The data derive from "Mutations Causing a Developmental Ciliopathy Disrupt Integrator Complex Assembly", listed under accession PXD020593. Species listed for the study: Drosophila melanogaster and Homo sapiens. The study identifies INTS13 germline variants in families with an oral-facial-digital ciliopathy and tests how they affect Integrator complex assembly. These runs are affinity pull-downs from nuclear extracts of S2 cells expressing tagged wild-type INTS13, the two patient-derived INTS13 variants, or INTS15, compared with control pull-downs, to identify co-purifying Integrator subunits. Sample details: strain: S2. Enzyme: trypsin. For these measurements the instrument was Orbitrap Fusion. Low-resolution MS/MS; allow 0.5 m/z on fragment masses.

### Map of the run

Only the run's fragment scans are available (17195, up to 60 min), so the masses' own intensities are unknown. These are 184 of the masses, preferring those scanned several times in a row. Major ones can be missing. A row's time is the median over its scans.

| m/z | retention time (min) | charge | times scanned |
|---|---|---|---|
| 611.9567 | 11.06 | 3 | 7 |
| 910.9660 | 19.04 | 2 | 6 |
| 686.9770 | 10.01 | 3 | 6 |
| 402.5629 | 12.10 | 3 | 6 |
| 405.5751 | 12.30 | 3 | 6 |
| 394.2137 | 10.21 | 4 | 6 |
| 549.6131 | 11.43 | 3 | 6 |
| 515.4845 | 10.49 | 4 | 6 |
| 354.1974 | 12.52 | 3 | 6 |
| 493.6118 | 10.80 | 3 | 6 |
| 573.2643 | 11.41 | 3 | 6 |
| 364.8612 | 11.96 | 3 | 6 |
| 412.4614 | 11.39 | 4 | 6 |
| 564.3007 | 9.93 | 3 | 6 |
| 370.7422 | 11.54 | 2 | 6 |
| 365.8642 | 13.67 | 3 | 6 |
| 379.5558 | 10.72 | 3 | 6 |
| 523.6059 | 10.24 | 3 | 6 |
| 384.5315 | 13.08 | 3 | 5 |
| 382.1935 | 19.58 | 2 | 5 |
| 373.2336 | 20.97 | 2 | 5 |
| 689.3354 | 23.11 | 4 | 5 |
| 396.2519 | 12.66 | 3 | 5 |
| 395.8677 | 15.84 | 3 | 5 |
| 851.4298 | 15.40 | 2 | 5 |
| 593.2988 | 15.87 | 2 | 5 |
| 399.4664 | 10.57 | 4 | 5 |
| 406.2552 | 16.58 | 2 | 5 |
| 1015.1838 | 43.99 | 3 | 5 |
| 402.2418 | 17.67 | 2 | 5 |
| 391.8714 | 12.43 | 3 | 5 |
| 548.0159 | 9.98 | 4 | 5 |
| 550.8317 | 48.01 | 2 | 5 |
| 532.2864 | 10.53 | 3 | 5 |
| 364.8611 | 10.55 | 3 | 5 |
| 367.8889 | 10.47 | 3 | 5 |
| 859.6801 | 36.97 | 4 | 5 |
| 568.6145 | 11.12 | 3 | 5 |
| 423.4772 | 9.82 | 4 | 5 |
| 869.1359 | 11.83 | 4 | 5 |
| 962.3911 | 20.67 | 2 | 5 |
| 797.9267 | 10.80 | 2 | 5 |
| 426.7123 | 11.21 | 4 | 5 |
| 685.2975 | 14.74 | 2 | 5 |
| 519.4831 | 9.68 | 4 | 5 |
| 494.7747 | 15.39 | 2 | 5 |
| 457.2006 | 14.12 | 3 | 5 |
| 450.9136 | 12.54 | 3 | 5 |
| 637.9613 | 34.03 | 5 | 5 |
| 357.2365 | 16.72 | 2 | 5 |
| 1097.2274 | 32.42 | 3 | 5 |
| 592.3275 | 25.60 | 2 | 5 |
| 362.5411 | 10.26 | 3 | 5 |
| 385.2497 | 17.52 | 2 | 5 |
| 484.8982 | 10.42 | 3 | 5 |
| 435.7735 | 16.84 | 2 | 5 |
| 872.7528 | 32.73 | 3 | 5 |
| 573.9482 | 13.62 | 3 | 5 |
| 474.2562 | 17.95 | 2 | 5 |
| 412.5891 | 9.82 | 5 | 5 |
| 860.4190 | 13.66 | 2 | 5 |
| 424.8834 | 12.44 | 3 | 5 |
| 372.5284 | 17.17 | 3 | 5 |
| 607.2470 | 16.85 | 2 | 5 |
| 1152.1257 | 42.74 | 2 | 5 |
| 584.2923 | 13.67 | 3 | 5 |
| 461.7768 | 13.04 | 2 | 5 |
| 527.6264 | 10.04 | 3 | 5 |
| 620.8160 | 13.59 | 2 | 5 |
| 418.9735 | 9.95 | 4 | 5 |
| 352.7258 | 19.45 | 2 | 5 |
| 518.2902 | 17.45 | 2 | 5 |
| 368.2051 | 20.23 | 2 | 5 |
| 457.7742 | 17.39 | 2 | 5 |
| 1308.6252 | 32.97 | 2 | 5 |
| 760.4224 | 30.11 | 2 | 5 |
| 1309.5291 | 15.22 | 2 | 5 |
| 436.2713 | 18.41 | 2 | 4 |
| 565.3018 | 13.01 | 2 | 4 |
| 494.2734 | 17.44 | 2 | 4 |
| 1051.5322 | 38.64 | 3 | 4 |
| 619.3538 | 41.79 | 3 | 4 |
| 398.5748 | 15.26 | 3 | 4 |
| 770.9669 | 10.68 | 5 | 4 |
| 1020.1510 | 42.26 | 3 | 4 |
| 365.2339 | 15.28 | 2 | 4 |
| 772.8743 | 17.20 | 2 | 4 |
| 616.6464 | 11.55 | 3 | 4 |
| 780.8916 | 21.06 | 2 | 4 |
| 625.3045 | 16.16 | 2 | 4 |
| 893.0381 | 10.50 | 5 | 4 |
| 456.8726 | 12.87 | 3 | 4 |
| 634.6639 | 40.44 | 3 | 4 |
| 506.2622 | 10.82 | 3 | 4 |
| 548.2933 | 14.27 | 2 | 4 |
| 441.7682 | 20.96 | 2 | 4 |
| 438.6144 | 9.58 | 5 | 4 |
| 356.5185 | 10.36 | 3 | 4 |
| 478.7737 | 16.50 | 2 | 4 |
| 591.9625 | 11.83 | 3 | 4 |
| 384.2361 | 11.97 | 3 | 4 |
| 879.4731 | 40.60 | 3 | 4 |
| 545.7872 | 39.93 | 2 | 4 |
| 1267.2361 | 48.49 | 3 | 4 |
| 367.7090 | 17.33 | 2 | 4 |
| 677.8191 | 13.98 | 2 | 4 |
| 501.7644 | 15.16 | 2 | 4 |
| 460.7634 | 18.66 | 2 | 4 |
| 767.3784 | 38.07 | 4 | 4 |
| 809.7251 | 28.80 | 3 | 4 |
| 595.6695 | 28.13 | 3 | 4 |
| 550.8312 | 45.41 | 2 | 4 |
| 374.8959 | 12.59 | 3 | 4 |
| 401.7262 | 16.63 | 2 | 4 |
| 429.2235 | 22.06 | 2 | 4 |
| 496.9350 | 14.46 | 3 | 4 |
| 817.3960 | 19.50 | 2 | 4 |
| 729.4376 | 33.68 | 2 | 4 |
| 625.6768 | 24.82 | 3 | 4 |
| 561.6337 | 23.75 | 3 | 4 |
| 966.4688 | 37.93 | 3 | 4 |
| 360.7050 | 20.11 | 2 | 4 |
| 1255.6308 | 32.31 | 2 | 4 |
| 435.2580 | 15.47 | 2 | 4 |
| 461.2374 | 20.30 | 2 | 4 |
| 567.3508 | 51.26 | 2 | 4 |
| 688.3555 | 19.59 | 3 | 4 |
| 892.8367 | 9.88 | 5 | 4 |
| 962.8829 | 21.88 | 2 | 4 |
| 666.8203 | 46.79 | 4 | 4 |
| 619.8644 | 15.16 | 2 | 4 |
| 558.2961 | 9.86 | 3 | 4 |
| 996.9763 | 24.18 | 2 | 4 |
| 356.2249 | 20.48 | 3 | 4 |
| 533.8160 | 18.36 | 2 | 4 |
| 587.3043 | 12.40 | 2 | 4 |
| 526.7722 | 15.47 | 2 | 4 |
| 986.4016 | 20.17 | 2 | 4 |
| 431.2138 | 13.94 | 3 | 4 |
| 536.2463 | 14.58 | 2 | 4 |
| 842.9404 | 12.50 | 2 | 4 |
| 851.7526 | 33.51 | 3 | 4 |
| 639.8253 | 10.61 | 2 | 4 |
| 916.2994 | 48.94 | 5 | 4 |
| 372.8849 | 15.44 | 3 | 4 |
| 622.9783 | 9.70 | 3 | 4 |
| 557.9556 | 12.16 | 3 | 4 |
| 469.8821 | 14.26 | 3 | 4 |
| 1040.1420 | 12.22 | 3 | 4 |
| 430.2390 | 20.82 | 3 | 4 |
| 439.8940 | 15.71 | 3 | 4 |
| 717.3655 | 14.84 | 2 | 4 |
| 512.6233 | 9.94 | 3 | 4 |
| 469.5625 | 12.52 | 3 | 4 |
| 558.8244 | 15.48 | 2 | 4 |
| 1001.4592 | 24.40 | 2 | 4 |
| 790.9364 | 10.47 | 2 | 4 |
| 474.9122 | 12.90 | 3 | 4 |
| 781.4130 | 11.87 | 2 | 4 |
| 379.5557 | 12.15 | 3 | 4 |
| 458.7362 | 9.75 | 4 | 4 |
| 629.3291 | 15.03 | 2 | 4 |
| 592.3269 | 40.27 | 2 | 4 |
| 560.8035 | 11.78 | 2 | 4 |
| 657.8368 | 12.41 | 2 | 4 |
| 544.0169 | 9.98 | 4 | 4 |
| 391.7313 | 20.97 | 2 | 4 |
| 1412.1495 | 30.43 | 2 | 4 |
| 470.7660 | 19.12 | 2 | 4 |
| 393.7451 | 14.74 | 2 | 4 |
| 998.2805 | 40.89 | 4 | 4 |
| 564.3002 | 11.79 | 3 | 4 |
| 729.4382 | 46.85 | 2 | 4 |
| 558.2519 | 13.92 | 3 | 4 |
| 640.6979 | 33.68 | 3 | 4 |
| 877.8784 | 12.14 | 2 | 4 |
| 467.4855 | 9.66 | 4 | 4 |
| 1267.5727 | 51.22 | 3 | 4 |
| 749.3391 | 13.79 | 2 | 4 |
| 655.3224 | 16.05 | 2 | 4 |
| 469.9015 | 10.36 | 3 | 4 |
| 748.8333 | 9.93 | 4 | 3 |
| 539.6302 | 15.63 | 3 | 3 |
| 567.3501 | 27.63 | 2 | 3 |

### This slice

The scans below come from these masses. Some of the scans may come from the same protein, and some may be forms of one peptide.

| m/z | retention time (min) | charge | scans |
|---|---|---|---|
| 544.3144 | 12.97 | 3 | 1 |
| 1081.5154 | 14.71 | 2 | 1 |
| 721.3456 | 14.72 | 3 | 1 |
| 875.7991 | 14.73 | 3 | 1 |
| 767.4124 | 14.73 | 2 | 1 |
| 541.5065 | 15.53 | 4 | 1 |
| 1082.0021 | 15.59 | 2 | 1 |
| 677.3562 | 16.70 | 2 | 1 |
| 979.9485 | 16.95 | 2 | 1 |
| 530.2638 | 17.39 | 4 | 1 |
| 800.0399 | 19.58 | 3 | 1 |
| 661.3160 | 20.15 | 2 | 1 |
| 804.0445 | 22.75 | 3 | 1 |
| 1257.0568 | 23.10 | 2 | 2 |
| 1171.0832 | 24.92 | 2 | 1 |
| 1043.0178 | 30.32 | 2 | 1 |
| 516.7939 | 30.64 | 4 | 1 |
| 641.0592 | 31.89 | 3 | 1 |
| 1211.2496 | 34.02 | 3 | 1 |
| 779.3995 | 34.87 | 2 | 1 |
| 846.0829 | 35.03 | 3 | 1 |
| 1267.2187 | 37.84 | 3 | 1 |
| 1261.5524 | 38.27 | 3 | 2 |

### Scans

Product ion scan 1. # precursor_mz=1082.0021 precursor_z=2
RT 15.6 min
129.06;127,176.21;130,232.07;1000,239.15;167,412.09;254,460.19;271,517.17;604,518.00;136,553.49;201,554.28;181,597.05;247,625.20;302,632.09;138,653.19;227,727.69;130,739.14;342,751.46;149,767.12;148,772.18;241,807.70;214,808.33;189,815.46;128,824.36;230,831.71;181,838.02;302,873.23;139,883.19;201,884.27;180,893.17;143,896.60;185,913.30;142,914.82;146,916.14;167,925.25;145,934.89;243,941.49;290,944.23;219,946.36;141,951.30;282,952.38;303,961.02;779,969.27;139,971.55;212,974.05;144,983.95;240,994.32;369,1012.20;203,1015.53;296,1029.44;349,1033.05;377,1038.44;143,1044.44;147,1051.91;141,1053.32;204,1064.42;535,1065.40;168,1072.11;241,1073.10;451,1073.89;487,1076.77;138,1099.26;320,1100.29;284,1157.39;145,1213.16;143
Peak assignments: 232.07 (y2 +GR) | 517.17 (y5 +LGN(+0.98)) | 632.09 (y6 +D) | 883.19 (y8 +HN) | 1012.20 (y9 +E) | 1099.26 (y10 +S) | 824.36 (y15²⁺) | 961.02 (y18²⁺ +GTD) | 653.19 (b6) | 767.12 (b7 +N) | 951.30 (b9 +AI) | 1064.42 (b10 +I) | 994.32 (y9-H2O) | 625.20 (a6) | 1073.10 (prec-H2O²⁺) | 1073.89 (prec-NH3²⁺) | 518.00 (y5 iso1) | 1065.40 (b10 iso1)
Peptide call: IEGTDHNAIISEHNDLGN(+0.98)GR
Estimated probability: 98%
Alternative assignments: none found
Protein: F-actin-capping protein subunit alpha (cpa, Q9W2N0)

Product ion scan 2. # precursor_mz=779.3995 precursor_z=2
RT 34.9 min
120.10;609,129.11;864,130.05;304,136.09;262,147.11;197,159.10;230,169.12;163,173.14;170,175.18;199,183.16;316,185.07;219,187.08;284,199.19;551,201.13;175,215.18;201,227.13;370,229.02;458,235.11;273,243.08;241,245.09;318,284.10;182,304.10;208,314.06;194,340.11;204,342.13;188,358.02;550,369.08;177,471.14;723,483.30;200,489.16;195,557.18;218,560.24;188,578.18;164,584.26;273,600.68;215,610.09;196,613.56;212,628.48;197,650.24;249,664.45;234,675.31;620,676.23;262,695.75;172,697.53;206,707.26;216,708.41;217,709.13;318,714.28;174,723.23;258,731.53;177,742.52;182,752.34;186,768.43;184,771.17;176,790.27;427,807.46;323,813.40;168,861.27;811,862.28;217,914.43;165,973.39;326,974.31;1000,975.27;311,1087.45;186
Peak assignments: 175.18 (y1 +R) | 304.10 (y2 +E) | 489.16 (y4 +AN) | 675.31 (y5 +W) | 790.27 (y6 +D) | 861.27 (y7 +A) | 974.31 (y8 +L) | 1087.45 (y9 +L) | 227.13 (b2 +LL) | 342.13 (b3 +D) | 471.14 (b4 +E) | 584.26 (b5 +L) | 768.43 (b7 +LA) | 199.19 (a2) | 314.06 (a3) | 159.10 (W immonium) | 676.23 (y5 iso1) | 862.28 (y7 iso1) | 975.27 (y8 iso1)
Peptide call: LLDELLADWANER
Estimated probability: 99%
Alternative assignments: none found
Protein: Cap-specific mRNA (nucleoside-2'-O-)-methyltransferase 1 (Cmtr1, Q9W4N2)

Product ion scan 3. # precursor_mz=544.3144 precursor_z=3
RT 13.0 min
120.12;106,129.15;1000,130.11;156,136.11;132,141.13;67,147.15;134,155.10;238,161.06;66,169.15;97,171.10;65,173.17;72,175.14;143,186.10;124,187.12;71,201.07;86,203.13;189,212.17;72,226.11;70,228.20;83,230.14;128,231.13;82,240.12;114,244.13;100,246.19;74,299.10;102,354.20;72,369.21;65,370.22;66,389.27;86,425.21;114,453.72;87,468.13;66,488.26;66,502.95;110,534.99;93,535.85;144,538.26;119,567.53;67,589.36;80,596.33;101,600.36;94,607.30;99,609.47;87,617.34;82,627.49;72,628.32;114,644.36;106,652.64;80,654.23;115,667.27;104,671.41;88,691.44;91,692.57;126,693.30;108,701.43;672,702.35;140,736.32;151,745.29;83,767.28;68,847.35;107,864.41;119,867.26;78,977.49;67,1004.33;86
Peak assignments: 147.15 (y1 +K) | 389.27 (y3 +NK) | 488.26 (y4 +V) | 589.36 (y5 +T) | 736.32 (y6 +F) | 864.41 (y7 +Q) | 977.49 (y8 +I) | 617.34 (y11²⁺ +ANA) | 701.43 (y13²⁺ +PA) | 468.13 (y13³⁺) | 230.14 (b2 +TK) | 654.23 (b7) | 767.28 (b8 +I) | 129.15 (y1-H2O) | 212.17 (b2-H2O) | 299.10 (a3) | 370.22 (a4) | 538.26 (prec-H2O³⁺) | 120.12 (F immonium)
Peptide call: TKPAANAIQFTVNKK
Estimated probability: 99%
Alternative assignments: none found
Protein: Ribonucleoside-diphosphate reductase large subunit (RnrL, P48591)

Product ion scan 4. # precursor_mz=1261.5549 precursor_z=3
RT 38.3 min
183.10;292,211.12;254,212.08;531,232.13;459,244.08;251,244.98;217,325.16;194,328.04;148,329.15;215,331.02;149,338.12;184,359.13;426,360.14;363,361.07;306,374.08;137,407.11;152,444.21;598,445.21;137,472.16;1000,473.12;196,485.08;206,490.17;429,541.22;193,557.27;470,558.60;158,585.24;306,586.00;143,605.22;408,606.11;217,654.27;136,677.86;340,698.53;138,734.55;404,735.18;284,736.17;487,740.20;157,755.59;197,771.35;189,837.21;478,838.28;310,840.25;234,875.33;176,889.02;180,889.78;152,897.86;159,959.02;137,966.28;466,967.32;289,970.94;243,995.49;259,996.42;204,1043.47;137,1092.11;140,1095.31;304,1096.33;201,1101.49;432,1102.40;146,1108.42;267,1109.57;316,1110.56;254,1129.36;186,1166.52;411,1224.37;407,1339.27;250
Peak assignments: 232.13 (y2 +GR) | 361.07 (y3 +E) | 490.17 (y4 +E) | 605.22 (y5 +D) | 736.17 (y6 +M) | 837.21 (y7 +T) | 966.28 (y8 +E) | 1095.31 (y9 +E) | 1224.37 (y10 +E) | 1339.27 (y11 +D) | 1109.57 (y18²⁺) | 211.12 (b2 +LP) | 325.16 (b3 +N) | 472.16 (b4 +F) | 585.24 (b5 +L) | 771.35 (b7 +SV) | 1108.42 (b10 +VTH) | 734.55 (b13²⁺ +PFD) | 897.86 (b16²⁺ +PET) | 1101.49 (b19²⁺ +YED) | 1166.52 (b20²⁺ +E) | 654.27 (b6-H2O) | 889.02 (b16-H2O²⁺) | 183.10 (a2) | 444.21 (a4) | 557.27 (a5) | 606.11 (y5 iso1) | 838.28 (y7 iso1) | 967.32 (y8 iso1) | 1096.33 (y9 iso1)
Peptide call: LPNFLSVVTHPFDPETYEDEIDEEETMDEEGR
Estimated probability: 99%
Alternative assignments: none found
Protein: Another transcription unit protein (Atu, Q94546)

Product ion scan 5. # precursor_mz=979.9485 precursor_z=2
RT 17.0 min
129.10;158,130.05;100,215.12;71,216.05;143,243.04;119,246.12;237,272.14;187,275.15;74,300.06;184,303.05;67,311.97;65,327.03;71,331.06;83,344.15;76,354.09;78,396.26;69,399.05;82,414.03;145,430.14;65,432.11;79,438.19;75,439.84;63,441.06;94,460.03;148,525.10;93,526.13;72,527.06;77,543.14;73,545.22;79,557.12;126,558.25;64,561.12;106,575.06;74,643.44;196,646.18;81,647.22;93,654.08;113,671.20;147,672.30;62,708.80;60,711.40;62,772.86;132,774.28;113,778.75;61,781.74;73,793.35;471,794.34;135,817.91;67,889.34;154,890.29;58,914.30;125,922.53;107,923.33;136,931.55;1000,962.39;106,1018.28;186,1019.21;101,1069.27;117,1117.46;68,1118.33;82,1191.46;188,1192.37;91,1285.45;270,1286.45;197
Peak assignments: 246.12 (y2 +AR) | 460.03 (y4 +VD) | 575.06 (y5 +D) | 774.28 (y7 +QA) | 889.34 (y8 +D) | 1018.28 (y9 +E) | 1117.46 (y10 +V) | 1285.45 (y12 +PA) | 643.44 (y12²⁺) | 243.04 (b2 +IE) | 344.15 (b3 +T) | 545.22 (b5 +NS) | 557.12 (y5-H2O) | 914.30 (y17-H2O²⁺) | 327.03 (b3-NH3) | 441.06 (b4-NH3) | 527.06 (b5-H2O) | 215.12 (a2) | 430.14 (a4) | 646.18 (y6 or a6) | 923.33 (b9-H2O or y17²⁺) | 890.29 (y8 iso1) | 1019.21 (y9 iso1) | 1286.45 (y12 iso1)
Peptide call: IETNSEPAVEDQADVDAR
Estimated probability: 99%
Alternative assignments: none found
Protein: Cell division cycle 5, isoform A (Cdc5, Q9W0R0)

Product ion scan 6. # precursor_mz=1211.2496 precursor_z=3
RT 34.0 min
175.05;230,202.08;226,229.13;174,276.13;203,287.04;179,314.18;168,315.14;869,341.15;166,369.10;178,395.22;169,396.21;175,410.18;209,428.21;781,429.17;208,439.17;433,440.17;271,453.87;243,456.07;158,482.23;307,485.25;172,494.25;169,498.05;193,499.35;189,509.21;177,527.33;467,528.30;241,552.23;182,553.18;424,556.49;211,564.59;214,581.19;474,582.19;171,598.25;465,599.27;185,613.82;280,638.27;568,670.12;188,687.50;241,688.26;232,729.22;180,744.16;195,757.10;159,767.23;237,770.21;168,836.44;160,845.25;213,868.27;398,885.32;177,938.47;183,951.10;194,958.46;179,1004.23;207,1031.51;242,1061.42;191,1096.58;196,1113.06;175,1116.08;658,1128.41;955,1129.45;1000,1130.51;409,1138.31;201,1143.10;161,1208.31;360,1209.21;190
Peak assignments: 175.05 (y1 +R) | 276.13 (y2 +T) | 439.17 (y3 +Y) | 552.23 (y4 +I) | 767.23 (y6 +TN) | 868.27 (y7 +T) | 1031.51 (y8 +Y) | 1128.41 (y9 +P) | 202.08 (b2 +NS) | 315.14 (b3 +L) | 428.21 (b4 +L) | 527.33 (b5 +V) | 598.25 (b6 +A) | 410.18 (b4-H2O) | 509.21 (b5-H2O) | 581.19 (b6-NH3) | 287.04 (a3) | 429.17 (b4 iso1) | 582.19 (b6-NH3 iso1) | 599.27 (b6 iso1)
Peptide call: NSLLVAPMPTASTAQIMGNNESFEPYTTNIYTR
Estimated probability: 90%
Alternative assignments: none found
Protein: Ribonucleoside-diphosphate reductase large subunit (RnrL, P48591)

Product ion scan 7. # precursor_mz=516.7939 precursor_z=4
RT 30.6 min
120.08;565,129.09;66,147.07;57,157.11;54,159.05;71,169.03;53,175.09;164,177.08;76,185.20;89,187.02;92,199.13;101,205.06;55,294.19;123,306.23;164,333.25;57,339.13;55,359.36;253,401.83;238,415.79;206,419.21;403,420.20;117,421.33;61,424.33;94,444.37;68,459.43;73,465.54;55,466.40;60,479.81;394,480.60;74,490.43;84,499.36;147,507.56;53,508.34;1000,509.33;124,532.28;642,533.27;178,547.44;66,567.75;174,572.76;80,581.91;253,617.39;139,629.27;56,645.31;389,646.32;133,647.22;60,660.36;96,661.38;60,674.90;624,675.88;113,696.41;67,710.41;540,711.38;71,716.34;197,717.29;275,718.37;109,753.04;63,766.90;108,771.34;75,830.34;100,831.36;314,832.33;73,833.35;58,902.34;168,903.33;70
Peak assignments: 175.09 (y1 +R) | 306.23 (y2 +M) | 419.21 (y3 +L) | 532.28 (y4 +I) | 645.31 (y5 +L) | 716.34 (y6 +A) | 831.36 (y7 +D) | 902.34 (y8 +A) | 294.19 (b2 +HR) | 660.36 (b6) | 717.29 (b7 +G) | 359.36 (b7²⁺) | 830.34 (b8 +I) | 415.79 (b8²⁺) | 479.81 (b9²⁺ +Q) | 508.34 (b10²⁺ +G) | 581.91 (b11²⁺ +F) | 617.39 (b12²⁺ +A) | 710.41 (b14²⁺ +DA) | 766.90 (b15²⁺ +L) | 157.11 (y1-H2O) | 499.36 (b10-H2O²⁺) | 572.76 (b11-H2O²⁺) | 120.08 (F immonium) | 420.20 (y3 iso1) | 533.27 (y4 iso1) | 646.32 (y5 iso1) | 718.37 (b7 iso1) | 832.33 (y7 iso1) | 903.33 (y8 iso1)
Peptide call: HRPVGIGIQGFADALILMR
Estimated probability: 99%
Alternative assignments: none found
Protein: Ribonucleoside-diphosphate reductase large subunit (RnrL, P48591)

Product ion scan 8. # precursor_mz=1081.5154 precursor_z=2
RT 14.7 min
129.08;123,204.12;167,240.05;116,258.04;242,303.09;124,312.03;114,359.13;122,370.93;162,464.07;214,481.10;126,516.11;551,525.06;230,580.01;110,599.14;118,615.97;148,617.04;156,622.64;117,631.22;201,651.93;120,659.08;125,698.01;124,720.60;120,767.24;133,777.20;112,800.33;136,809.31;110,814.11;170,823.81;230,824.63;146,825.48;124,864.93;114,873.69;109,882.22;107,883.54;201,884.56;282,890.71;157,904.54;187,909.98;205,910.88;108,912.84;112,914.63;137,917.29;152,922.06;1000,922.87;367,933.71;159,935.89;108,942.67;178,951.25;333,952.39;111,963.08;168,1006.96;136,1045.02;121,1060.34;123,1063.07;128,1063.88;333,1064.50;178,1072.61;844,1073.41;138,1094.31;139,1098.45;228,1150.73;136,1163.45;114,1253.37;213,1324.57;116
Compared with scan 1, the neutral mass is about 0.97 Da lighter. The peaks in common include scan 1's b7, b9 and b10.
Peak assignments: 631.22 (y6) | 882.22 (y8 +HN) | 1098.45 (y10 +SE) | 1324.57 (y12 +II) | 767.24 (b7) | 951.25 (b9 +AI) | 1064.50 (b10 +I) | 516.11 (b5 or y5) | 823.81 (y15²⁺ or b15²⁺) | 1072.61 (prec-H2O²⁺) | 952.39 (b9 iso1)
Peptide call: IEGTDHNAIISEHNDLGNGR
Estimated probability: 90%
Alternative assignments: none found
Protein: F-actin-capping protein subunit alpha (cpa, Q9W2N0)

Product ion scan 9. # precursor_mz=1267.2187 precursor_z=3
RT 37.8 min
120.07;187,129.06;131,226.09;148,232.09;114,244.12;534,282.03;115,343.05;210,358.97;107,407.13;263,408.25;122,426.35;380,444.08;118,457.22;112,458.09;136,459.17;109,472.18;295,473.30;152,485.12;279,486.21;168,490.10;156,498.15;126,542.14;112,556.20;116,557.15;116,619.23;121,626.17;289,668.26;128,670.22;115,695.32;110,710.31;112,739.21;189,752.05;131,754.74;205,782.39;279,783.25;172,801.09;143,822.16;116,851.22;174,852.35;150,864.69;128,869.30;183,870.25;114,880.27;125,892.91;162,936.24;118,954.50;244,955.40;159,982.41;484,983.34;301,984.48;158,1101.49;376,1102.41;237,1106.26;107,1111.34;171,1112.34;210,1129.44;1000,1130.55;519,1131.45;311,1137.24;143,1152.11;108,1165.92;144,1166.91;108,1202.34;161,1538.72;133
Peak assignments: 232.09 (y2 +GR) | 490.10 (y4 +EE) | 752.05 (y6 +M(+15.99)D) | 982.41 (y8 +ET) | 1111.34 (y9 +E) | 556.20 (y9²⁺) | 472.18 (b4) | 1101.49 (b19²⁺) | 1165.92 (b20²⁺ +E) | 343.05 (y3-H2O) | 954.50 (b9-NH3) | 120.07 (F immonium) | 955.40 (b9-NH3 iso1) | 983.34 (y8 iso1)
Peptide call: LPNFLSVVTHPFDPETYEDEIDEEETM(+15.99)DEEGR as its M+1 isotope
Estimated probability: 70%
Alternative assignments: LPN(+0.98)FLSVVTHPFDPETYEDEIDEEETM(+15.99)DEEGR 10%; something else 20%
Protein: Another transcription unit protein (Atu, Q94546), if the peptide is right

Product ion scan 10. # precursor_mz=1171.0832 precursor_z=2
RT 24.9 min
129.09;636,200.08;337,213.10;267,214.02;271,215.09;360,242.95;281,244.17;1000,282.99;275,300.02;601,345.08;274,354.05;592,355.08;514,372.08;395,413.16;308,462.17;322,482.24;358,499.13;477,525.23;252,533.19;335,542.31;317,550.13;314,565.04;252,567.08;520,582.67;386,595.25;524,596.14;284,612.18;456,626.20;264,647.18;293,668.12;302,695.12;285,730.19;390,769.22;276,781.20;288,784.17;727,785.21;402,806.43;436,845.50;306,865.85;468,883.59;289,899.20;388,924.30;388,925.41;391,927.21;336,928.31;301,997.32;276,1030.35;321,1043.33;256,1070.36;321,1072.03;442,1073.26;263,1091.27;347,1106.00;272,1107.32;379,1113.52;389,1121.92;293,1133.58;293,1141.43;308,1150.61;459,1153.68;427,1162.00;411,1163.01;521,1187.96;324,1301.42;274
Peak assignments: 244.17 (y2 +PK) | 372.08 (y3 +Q) | 647.18 (y5 +QF) | 784.17 (y6 +H) | 899.20 (y7 +D) | 1141.43 (y9 +IE) | 1301.42 (y10 +C(+57.02)) | 1043.33 (y17²⁺) | 200.08 (b2 +AQ) | 499.13 (b5 +GNQ) | 612.18 (b6 +I) | 927.21 (b9 +TLT) | 595.25 (b6-NH3) | 695.12 (b7-H2O) | 354.05 (y3-H2O or b4-NH3) | 1162.00 (prec-H2O²⁺) | 785.21 (y6 iso1)
Peptide call: AQGNQITLTIC(+57.02)IEDHQFQPK
Estimated probability: 99%
Alternative assignments: none found
Protein: F-actin-capping protein subunit alpha (cpa, Q9W2N0)

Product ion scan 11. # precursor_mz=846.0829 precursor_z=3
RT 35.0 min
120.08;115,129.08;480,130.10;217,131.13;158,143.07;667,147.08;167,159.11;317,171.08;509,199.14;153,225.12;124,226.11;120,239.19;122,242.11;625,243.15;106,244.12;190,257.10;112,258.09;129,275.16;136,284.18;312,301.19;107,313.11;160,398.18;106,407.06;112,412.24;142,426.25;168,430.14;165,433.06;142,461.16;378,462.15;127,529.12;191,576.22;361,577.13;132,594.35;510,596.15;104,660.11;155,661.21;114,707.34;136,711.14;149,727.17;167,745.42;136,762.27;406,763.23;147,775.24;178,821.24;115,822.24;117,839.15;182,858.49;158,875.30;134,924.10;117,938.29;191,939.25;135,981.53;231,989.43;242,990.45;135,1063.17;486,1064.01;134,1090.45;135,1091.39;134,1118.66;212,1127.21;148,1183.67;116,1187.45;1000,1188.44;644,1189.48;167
Peak assignments: 147.08 (y1 +K) | 275.16 (y2 +Q) | 461.16 (y3 +W) | 576.22 (y4 +D) | 762.27 (y5 +W) | 875.30 (y6 +L) | 989.43 (y7 +N) | 1090.45 (y8 +T) | 1187.45 (y9 +P) | 594.35 (y9²⁺) | 858.49 (y13²⁺) | 924.10 (y14²⁺ +M) | 1063.17 (y16²⁺ +YD) | 1127.21 (y17²⁺ +Q) | 1183.67 (y18²⁺ +L) | 171.08 (b2 +GI) | 284.18 (b3 +L) | 412.24 (b4 +Q) | 129.08 (y1-H2O) | 257.10 (y2-H2O) | 258.09 (y2-NH3) | 143.07 (a2) | 159.11 (W immonium) | 462.15 (y3 iso1) | 577.13 (y4 iso1) | 763.23 (y5 iso1) | 990.45 (y7 iso1) | 1188.44 (y9 iso1)
Peptide call: GILQYDMWDKVPTNLWDWQK
Estimated probability: 99%
Alternative assignments: none found
Protein: Ribonucleoside-diphosphate reductase large subunit (RnrL, P48591)

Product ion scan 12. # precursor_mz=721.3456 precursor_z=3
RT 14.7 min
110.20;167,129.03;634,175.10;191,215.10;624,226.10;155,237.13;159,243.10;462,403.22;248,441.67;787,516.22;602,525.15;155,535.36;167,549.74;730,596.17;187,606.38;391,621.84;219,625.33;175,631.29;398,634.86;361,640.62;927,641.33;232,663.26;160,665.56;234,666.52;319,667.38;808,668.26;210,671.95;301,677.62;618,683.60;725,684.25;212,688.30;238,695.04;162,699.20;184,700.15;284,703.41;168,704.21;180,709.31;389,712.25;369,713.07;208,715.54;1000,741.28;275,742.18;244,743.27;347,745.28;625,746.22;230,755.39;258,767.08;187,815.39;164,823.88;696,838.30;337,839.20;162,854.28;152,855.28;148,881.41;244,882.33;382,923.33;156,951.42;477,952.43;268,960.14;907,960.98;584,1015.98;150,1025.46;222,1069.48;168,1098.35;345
The same neutral mass as scan 8, in a different charge state and at about the same time. Recurring here: that scan's b9, y6, y8 and y10.
Peak assignments: 175.10 (y1 +R) | 403.22 (y4 +GNG) | 631.29 (y6 +DL) | 745.28 (y7 +N) | 882.33 (y8 +H) | 441.67 (y8²⁺) | 1098.35 (y10 +SE) | 606.38 (y11²⁺ +I) | 755.39 (y14²⁺ +NAI) | 881.41 (y16²⁺ +DH) | 621.84 (y17³⁺ +T) | 960.14 (y18²⁺ +G) | 1025.46 (y19²⁺ +E) | 683.60 (y19³⁺) | 243.10 (b2 +IE) | 838.30 (b8) | 951.42 (b9 +I) | 709.31 (b13²⁺) | 1015.98 (y19-H2O²⁺) | 215.10 (a2) | 516.22 (y5 or b5) | 640.62 (b12²⁺ or y18³⁺) | 663.26 (y12²⁺ or b19³⁺) | 823.88 (y15²⁺ or b15²⁺) | 715.54 (prec-H2O³⁺) | 746.22 (y7 iso1) | 839.20 (b8 iso1) | 952.43 (b9 iso1)
Peptide call: IEGTDHNAIISEHNDLGNGR
Estimated probability: 99%
Alternative assignments: none found
Protein: F-actin-capping protein subunit alpha (cpa, Q9W2N0)

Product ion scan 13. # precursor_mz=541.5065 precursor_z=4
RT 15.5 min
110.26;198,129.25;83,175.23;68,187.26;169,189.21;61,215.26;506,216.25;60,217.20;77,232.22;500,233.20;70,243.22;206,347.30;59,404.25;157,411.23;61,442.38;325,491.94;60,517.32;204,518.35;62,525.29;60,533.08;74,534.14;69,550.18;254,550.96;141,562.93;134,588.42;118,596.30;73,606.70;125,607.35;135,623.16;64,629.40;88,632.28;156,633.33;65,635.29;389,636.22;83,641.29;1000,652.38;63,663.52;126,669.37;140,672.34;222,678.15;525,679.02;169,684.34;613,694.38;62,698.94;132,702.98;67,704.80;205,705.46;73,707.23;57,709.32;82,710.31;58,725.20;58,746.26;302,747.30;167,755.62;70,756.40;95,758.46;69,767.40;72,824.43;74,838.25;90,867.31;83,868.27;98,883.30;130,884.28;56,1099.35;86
The same neutral mass as scan 1, in a different charge state and at about the same time. Shared peaks include that scan's b7, y2, y5, y6 and y8.
Peak assignments: 175.23 (y1 +R) | 232.22 (y2 +G) | 347.30 (y3 +N(+0.98)) | 404.25 (y4 +G) | 517.32 (y5 +L) | 632.28 (y6 +D) | 746.26 (y7 +N) | 883.30 (y8 +H) | 442.38 (y8²⁺) | 663.52 (y12²⁺) | 698.94 (y13²⁺ +A) | 588.42 (y16³⁺ +DHN) | 684.34 (y19³⁺ +EGT) | 243.22 (b2 +IE) | 767.40 (b7) | 533.08 (b10²⁺ +AII) | 709.32 (b13²⁺ +SEH) | 635.29 (b6-H2O) | 215.26 (a2) | 550.18 (y10²⁺ or y15³⁺) | 606.70 (y11²⁺ or b17³⁺) | 641.29 (y18³⁺ or b12²⁺) | 110.26 (H immonium) | 518.35 (y5 iso1) | 633.33 (y6 iso1) | 636.22 (b6-H2O iso1) | 747.30 (y7 iso1) | 884.28 (y8 iso1)
Peptide call: IEGTDHNAIISEHNDLGN(+0.98)GR
Estimated probability: 98%
Alternative assignments: none found
Protein: F-actin-capping protein subunit alpha (cpa, Q9W2N0)

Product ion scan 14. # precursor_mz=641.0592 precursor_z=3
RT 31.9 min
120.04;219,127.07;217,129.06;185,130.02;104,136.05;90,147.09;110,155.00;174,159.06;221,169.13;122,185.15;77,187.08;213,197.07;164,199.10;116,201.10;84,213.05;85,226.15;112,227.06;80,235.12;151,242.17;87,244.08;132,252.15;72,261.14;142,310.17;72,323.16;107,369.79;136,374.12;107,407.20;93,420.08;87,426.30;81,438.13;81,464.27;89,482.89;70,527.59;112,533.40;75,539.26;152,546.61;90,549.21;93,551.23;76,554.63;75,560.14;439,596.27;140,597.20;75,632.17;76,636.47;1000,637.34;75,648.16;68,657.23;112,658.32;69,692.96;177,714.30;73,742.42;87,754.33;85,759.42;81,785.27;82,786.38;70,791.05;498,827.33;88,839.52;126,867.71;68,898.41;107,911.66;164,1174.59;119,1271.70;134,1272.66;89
Peak assignments: 147.09 (y1 +K) | 261.14 (y2 +N) | 374.12 (y3 +L) | 714.30 (y6 +QVI) | 1174.59 (y10) | 1271.70 (y11 +P) | 636.47 (y11²⁺) | 692.96 (y12²⁺ +L) | 742.42 (y13²⁺ +V) | 791.05 (y14²⁺ +P) | 839.52 (y15²⁺ +P) | 560.14 (y15³⁺) | 911.66 (y17²⁺ +SG) | 187.08 (b2 +VS) | 438.13 (b5 +GPP) | 129.06 (y1-H2O) | 169.13 (b2-H2O) | 226.15 (b3-H2O) | 323.16 (b4-H2O) | 159.06 (a2) | 1272.66 (y11 iso1)
Peptide call: VSGPPVLPPHLLQVILNK
Estimated probability: 99%
Alternative assignments: none found
Protein: 5'-AMP-activated protein kinase subunit beta-1 (alc, A1Z7Q8)

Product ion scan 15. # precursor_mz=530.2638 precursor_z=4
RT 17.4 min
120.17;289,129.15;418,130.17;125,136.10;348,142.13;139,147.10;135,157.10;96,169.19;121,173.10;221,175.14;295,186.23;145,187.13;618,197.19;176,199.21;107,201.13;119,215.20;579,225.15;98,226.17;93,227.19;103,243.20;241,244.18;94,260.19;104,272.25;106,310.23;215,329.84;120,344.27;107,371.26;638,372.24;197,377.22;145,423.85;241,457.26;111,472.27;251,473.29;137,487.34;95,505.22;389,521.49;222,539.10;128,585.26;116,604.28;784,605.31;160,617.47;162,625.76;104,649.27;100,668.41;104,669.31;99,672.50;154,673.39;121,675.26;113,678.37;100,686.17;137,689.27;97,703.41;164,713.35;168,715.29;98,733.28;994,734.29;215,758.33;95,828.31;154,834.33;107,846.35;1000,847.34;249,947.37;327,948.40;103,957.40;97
Peak assignments: 175.14 (y1 +R) | 371.26 (y3 +PV) | 186.23 (y3²⁺) | 472.27 (y4 +T) | 585.26 (y5 +L) | 713.35 (y6 +Q) | 617.47 (y10²⁺) | 173.10 (b2 +DG) | 703.41 (b13²⁺) | 157.10 (y1-H2O) | 120.17 (F immonium) | 136.10 (Y immonium) | 372.24 (y3 iso1)
Peptide call: DGASHAFAQYNKDQLTPVR
Estimated probability: 99%
Alternative assignments: none found
Protein: F-actin-capping protein subunit alpha (cpa, Q9W2N0)

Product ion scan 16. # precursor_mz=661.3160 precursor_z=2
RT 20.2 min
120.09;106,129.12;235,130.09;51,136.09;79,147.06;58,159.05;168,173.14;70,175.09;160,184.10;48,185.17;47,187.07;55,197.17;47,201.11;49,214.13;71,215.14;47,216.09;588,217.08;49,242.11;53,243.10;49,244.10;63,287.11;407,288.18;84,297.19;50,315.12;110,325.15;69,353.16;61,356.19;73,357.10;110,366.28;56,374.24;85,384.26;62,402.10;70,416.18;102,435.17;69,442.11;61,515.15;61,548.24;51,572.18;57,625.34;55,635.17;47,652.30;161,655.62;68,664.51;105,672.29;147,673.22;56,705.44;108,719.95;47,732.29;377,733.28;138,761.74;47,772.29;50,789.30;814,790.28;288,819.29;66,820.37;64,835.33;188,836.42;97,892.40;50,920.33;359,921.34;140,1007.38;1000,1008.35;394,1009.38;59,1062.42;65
Peak assignments: 175.09 (y1 +R) | 435.17 (y3 +ME) | 548.24 (y4 +L) | 635.17 (y5 +S) | 732.29 (y6 +P) | 789.30 (y7 +G) | 920.33 (y8 +M) | 1007.38 (y9 +S) | 159.05 (b2 +TG) | 216.09 (b3 +G) | 315.12 (b4 +V) | 402.10 (b5 +S) | 772.29 (y7-NH3) | 297.19 (b4-H2O) | 384.26 (b5-H2O) | 515.15 (b6-H2O) | 572.18 (b7-H2O) | 374.24 (a5) | 287.11 (a4 or y2-NH3) | 652.30 (prec-H2O²⁺) | 733.28 (y6 iso1) | 790.28 (y7 iso1) | 921.34 (y8 iso1) | 1008.35 (y9 iso1)
Peptide call: TGGVSMGPSLMER
Estimated probability: 99%
Alternative assignments: none found
Protein: FI21110p1 (Dmel\CG15747, Q9VYE3)

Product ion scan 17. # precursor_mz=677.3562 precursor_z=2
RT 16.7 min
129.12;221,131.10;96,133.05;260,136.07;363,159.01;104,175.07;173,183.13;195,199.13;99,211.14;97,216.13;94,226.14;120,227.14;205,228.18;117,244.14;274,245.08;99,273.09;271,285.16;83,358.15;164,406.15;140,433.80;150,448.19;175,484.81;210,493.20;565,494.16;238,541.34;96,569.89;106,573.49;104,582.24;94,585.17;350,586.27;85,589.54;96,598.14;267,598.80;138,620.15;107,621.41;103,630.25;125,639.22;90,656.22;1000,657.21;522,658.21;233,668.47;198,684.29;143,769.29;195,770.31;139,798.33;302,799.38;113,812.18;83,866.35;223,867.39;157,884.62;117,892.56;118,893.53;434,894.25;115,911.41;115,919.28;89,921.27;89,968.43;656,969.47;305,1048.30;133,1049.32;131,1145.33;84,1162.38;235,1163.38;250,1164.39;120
Peak assignments: 175.07 (y1 +R) | 448.19 (y3 +C(+57.02)I) | 585.17 (y4 +H) | 684.29 (y5 +V) | 798.33 (y6 +N) | 911.41 (y7 +L) | 968.43 (y8 +G) | 484.81 (y8²⁺) | 541.34 (y9²⁺ +I) | 569.89 (y10²⁺ +G) | 159.01 (b2 +SA) | 216.13 (b3 +G) | 273.09 (b4 +G) | 769.29 (b9) | 131.10 (a2) | 358.15 (a5) | 668.47 (prec-H2O²⁺) | 586.27 (y4 iso1) | 799.38 (y6 iso1) | 969.47 (y8 iso1)
Peptide call: SAGGIGLNVHC(+57.02)IR
Estimated probability: 99%
Alternative assignments: none found
Protein: Ribonucleoside-diphosphate reductase large subunit (RnrL, P48591)

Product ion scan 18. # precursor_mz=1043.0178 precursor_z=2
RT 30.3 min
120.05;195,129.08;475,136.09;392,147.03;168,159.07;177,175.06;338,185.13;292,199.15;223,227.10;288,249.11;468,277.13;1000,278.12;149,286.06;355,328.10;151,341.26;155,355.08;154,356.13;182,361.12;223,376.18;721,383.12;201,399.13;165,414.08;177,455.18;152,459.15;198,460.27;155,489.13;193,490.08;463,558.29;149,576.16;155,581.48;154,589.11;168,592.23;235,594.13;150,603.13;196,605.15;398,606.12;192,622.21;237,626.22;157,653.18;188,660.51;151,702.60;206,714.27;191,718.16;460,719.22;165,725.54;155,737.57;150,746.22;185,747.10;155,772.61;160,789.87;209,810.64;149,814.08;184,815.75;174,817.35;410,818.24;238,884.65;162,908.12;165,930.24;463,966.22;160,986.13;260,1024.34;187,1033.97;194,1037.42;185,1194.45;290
Peak assignments: 175.06 (y1 +R) | 361.12 (y3 +AD) | 490.08 (y4 +E) | 605.15 (y5 +D) | 718.16 (y6 +L) | 817.35 (y7 +V) | 930.24 (y8 +I) | 1194.45 (y10 +TY) | 277.13 (b2 +YL) | 376.18 (b3 +V) | 489.13 (b4 +L) | 603.13 (b5 +N) | 714.27 (b6-NH3) | 249.11 (a2) | 1033.97 (prec-H2O²⁺) | 606.12 (y5 iso1) | 719.22 (y6 iso1) | 818.24 (y7 iso1)
Peptide call: YLVLNQC(+57.02)TYIVLDEADR
Estimated probability: 99%
Alternative assignments: none found
Protein: Probable ATP-dependent RNA helicase DDX23 (Dmel\CG10333, Q9VJ74)

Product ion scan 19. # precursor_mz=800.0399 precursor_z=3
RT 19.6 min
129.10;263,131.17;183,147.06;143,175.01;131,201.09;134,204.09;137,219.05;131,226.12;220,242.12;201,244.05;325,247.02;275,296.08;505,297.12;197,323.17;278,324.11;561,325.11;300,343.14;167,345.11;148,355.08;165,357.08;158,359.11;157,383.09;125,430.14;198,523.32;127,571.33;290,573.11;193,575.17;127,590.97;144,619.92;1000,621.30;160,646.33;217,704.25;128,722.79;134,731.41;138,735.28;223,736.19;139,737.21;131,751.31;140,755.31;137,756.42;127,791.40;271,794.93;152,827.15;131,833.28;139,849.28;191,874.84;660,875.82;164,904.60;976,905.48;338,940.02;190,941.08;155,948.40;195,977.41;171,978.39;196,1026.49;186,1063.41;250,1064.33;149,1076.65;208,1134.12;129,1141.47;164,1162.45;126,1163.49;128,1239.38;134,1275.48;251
Peak assignments: 147.06 (y1 +K) | 204.09 (y2 +G) | 575.17 (y5 +QQD) | 704.25 (y6 +E) | 833.28 (y7 +E) | 948.40 (y8 +D) | 1063.41 (y9 +D) | 1162.45 (y10 +V) | 1275.48 (y11 +I) | 904.60 (y16²⁺) | 940.02 (y17²⁺ +A) | 1026.49 (y19²⁺ +GD) | 1076.65 (y20²⁺ +T) | 1134.12 (y21²⁺ +D) | 247.02 (b2 +MD) | 296.08 (b6²⁺) | 129.10 (y1-H2O) | 430.14 (y4-NH3) | 573.11 (b6-H2O) | 219.05 (a2) | 1064.33 (y9 iso1)
Peptide call: MDTGDAPPKPLIVDDEEQQDGK
Estimated probability: 99%
Alternative assignments: none found
Protein: Probable ATP-dependent RNA helicase DDX23 (Dmel\CG10333, Q9VJ74)

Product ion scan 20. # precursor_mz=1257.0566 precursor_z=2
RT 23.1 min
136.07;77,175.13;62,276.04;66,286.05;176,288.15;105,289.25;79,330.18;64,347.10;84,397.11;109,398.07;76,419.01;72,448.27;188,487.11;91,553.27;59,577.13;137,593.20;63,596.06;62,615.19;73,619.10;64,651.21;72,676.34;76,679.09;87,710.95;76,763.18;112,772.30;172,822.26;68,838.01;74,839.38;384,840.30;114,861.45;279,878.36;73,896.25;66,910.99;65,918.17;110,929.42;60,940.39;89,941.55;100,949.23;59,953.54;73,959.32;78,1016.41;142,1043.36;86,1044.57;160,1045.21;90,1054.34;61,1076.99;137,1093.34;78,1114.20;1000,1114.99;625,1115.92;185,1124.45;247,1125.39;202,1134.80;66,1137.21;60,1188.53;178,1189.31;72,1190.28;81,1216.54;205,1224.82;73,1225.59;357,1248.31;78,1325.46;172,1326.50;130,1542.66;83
Peak assignments: 175.13 (y1 +R) | 276.04 (y2 +T) | 347.10 (y3 +A) | 448.27 (y4 +T) | 577.13 (y5 +E) | 676.34 (y6 +V) | 839.38 (y7 +Y) | 1325.46 (y11) | 861.45 (y15²⁺) | 918.17 (y16²⁺ +I) | 419.01 (b4) | 679.09 (b6 +LM(+15.99)) | 929.42 (b8 +IH) | 1016.41 (b9 +S) | 1188.53 (b11 +GD) | 330.18 (y3-NH3) | 822.26 (y7-NH3) | 1542.66 (b14-NH3) | 651.21 (a6) | 136.07 (Y immonium) | 840.30 (y7 iso1) | 1326.50 (y11 iso1)
Peptide call: FVDGLM(+15.99)IHSGDPC(+57.02)NDYVETATR
Estimated probability: 99%
Alternative assignments: none found
Protein: Small ribosomal subunit protein uS3 (RpS3, Q06559)

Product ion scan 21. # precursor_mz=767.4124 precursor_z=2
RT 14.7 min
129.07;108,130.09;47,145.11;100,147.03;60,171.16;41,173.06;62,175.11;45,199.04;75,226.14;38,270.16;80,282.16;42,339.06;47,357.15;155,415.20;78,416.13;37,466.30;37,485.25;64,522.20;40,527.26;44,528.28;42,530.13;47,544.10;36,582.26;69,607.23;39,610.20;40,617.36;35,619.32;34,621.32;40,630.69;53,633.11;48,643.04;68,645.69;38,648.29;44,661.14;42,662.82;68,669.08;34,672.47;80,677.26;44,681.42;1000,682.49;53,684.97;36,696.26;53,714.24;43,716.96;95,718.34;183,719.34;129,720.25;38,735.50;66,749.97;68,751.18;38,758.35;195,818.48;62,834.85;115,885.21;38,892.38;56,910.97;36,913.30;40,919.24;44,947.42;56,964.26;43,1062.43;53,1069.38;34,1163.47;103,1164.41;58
Peak assignments: 147.03 (y1 +K) | 357.15 (y3 +PI) | 485.25 (y4 +K) | 648.29 (y5 +Y) | 719.34 (y6 +A) | 818.48 (y7 +V) | 947.42 (y8 +E) | 1062.43 (y9 +D) | 1163.47 (y10 +T) | 582.26 (y10²⁺) | 681.42 (y12²⁺ +PT) | 716.96 (y13²⁺ +A) | 173.06 (b2 +TA) | 270.16 (b3 +P) | 129.07 (y1-H2O) | 339.06 (y3-H2O) | 145.11 (a2) | 758.35 (prec-H2O²⁺) | 720.25 (y6 iso1) | 1164.41 (y10 iso1)
Peptide call: TAPTTDEVAYKPIK
Estimated probability: 99%
Alternative assignments: none found
Protein: FI21110p1 (Dmel\CG15747, Q9VYE3)

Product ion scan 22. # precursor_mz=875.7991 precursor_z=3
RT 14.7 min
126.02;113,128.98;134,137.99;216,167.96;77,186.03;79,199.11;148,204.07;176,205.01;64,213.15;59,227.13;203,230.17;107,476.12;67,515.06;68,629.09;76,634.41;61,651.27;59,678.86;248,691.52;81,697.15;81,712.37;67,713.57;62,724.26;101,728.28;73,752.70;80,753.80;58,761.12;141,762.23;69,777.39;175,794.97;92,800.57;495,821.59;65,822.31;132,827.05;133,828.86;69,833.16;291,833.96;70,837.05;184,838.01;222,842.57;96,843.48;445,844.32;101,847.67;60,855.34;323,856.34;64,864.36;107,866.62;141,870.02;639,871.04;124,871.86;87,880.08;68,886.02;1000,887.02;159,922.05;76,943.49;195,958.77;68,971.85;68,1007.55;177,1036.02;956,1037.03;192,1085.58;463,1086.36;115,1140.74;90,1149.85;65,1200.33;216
Peak assignments: 476.12 (y4) | 761.12 (y6 +RE) | 678.86 (y11²⁺) | 886.02 (y15²⁺) | 943.49 (y16²⁺ +D) | 1007.55 (y17²⁺ +K) | 1036.02 (y18²⁺ +G) | 1085.58 (y19²⁺ +V) | 724.26 (y19³⁺) | 800.57 (y21³⁺ +TQ) | 227.13 (b2 +IL) | 855.34 (b8) | 827.05 (b22³⁺) | 128.98 (y1-H2O) | 752.70 (b14-H2O²⁺) | 199.11 (a2) | 712.37 (a7) | 1200.33 (y10 or y21²⁺) | 870.02 (prec-H2O³⁺) | 762.23 (y6 iso1)
Peptide call: ILTQVGKDPTTDRPTQLREEEAK
Estimated probability: 99%
Alternative assignments: none found
Protein: Another transcription unit protein (Atu, Q94546)

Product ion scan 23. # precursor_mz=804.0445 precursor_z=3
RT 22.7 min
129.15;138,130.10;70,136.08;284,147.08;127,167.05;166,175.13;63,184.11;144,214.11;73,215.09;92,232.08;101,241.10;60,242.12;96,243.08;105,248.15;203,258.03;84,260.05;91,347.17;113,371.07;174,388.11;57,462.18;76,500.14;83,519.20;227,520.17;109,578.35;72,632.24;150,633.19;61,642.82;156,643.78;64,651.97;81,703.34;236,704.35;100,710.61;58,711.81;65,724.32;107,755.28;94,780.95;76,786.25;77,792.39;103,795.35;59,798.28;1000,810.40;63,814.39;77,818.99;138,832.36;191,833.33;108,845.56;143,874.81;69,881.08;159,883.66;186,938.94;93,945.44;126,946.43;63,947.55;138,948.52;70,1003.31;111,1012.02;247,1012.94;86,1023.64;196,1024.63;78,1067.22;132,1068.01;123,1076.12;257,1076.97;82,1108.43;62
Peak assignments: 147.08 (y1 +K) | 248.15 (y2 +T) | 347.17 (y3 +V) | 462.18 (y4 +D) | 519.20 (y5 +G) | 632.24 (y6 +I) | 703.34 (y7 +A) | 832.36 (y8 +E) | 945.44 (y9 +L) | 1108.43 (y10 +Y) | 818.99 (y14²⁺) | 883.66 (y15²⁺ +E) | 947.55 (y16²⁺ +Q) | 1012.02 (y17²⁺ +E) | 1076.12 (y18²⁺ +Q) | 260.05 (b2 +QM) | 388.11 (b3 +Q) | 651.97 (b10²⁺) | 814.39 (y8-H2O) | 242.12 (b2-H2O) | 243.08 (b2-NH3) | 371.07 (b3-NH3) | 500.14 (b4-NH3) | 642.82 (b10-H2O²⁺) | 724.32 (b11-H2O²⁺) | 780.95 (b12-H2O²⁺) | 232.08 (a2) | 798.28 (prec-H2O³⁺) | 136.08 (Y immonium) | 633.19 (y6 iso1) | 704.35 (y7 iso1) | 833.33 (y8 iso1)
Peptide call: QMQEQEQRDEYLEAIGDVTK
Estimated probability: 99%
Alternative assignments: none found
Protein: FI21110p1 (Dmel\CG15747, Q9VYE3)

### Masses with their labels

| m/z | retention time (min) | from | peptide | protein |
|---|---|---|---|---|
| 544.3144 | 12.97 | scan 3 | TKPAANAIQFTVNKK | RnrL |
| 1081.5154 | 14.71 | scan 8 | IEGTDHNAIISEHNDLGNGR | cpa |
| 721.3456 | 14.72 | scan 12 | IEGTDHNAIISEHNDLGNGR | cpa |
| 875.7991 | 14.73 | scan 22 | ILTQVGKDPTTDRPTQLREEEAK | Atu |
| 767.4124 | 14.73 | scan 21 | TAPTTDEVAYKPIK | FI21110p1 (Q9VYE3) |
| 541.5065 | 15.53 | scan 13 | IEGTDHNAIISEHNDLGN(+0.98)GR | cpa |
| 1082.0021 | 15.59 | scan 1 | IEGTDHNAIISEHNDLGN(+0.98)GR | cpa |
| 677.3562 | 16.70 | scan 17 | SAGGIGLNVHC(+57.02)IR | RnrL |
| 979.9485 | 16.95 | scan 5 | IETNSEPAVEDQADVDAR | Cdc5 |
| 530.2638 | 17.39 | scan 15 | DGASHAFAQYNKDQLTPVR | cpa |
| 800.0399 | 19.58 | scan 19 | MDTGDAPPKPLIVDDEEQQDGK | Probable ATP-dependent RNA helicase DDX23 (Q9VJ74) |
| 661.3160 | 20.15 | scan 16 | TGGVSMGPSLMER | FI21110p1 (Q9VYE3) |
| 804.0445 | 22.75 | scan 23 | QMQEQEQRDEYLEAIGDVTK | FI21110p1 (Q9VYE3) |
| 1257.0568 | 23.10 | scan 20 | FVDGLM(+15.99)IHSGDPC(+57.02)NDYVETATR | RpS3 |
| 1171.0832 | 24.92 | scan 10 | AQGNQITLTIC(+57.02)IEDHQFQPK | cpa |
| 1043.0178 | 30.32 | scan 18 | YLVLNQC(+57.02)TYIVLDEADR | Probable ATP-dependent RNA helicase DDX23 (Q9VJ74) |
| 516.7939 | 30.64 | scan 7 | HRPVGIGIQGFADALILMR | RnrL |
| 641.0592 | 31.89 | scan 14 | VSGPPVLPPHLLQVILNK | alc |
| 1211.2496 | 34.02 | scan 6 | NSLLVAPMPTASTAQIMGNNESFEPYTTNIYTR | RnrL |
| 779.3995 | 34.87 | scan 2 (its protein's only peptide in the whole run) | LLDELLADWANER | Cmtr1 (rests on one peptide) |
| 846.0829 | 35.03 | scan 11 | GILQYDMWDKVPTNLWDWQK | RnrL |
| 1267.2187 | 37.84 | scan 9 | LPNFLSVVTHPFDPETYEDEIDEEETM(+15.99)DEEGR as its M+1 isotope (uncertain) | Atu, if the peptide is right |
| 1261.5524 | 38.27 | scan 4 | LPNFLSVVTHPFDPETYEDEIDEEETMDEEGR | Atu |

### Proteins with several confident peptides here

- Scans 1, 8, 10, 12, 13 and 15: 3 peptides of F-actin-capping protein subunit alpha (cpa, Q9W2N0). These scans cover residues 46-84 and 145-164 of its 286 residues.
- Scans 3, 6, 7, 11 and 17: 5 peptides of Ribonucleoside-diphosphate reductase large subunit (RnrL, P48591). These scans cover residues 255-267, 509-527, 575-594, 606-638 and 752-766 of its 812 residues.
- Scans 4 and 22: 2 peptides of Another transcription unit protein (Atu, Q94546). These scans cover residues 400-431 and 542-564 of its 725 residues. Scan 9 may belong here too.
- Scans 16, 21 and 23: 3 peptides of FI21110p1 (Dmel\CG15747, Q9VYE3). These scans cover residues 48-60, 161-180 and 209-222 of its 387 residues.
- Scans 18 and 19: 2 peptides of Probable ATP-dependent RNA helicase DDX23 (Dmel\CG10333, Q9VJ74). These scans cover residues 99-120 and 540-556 of its 822 residues.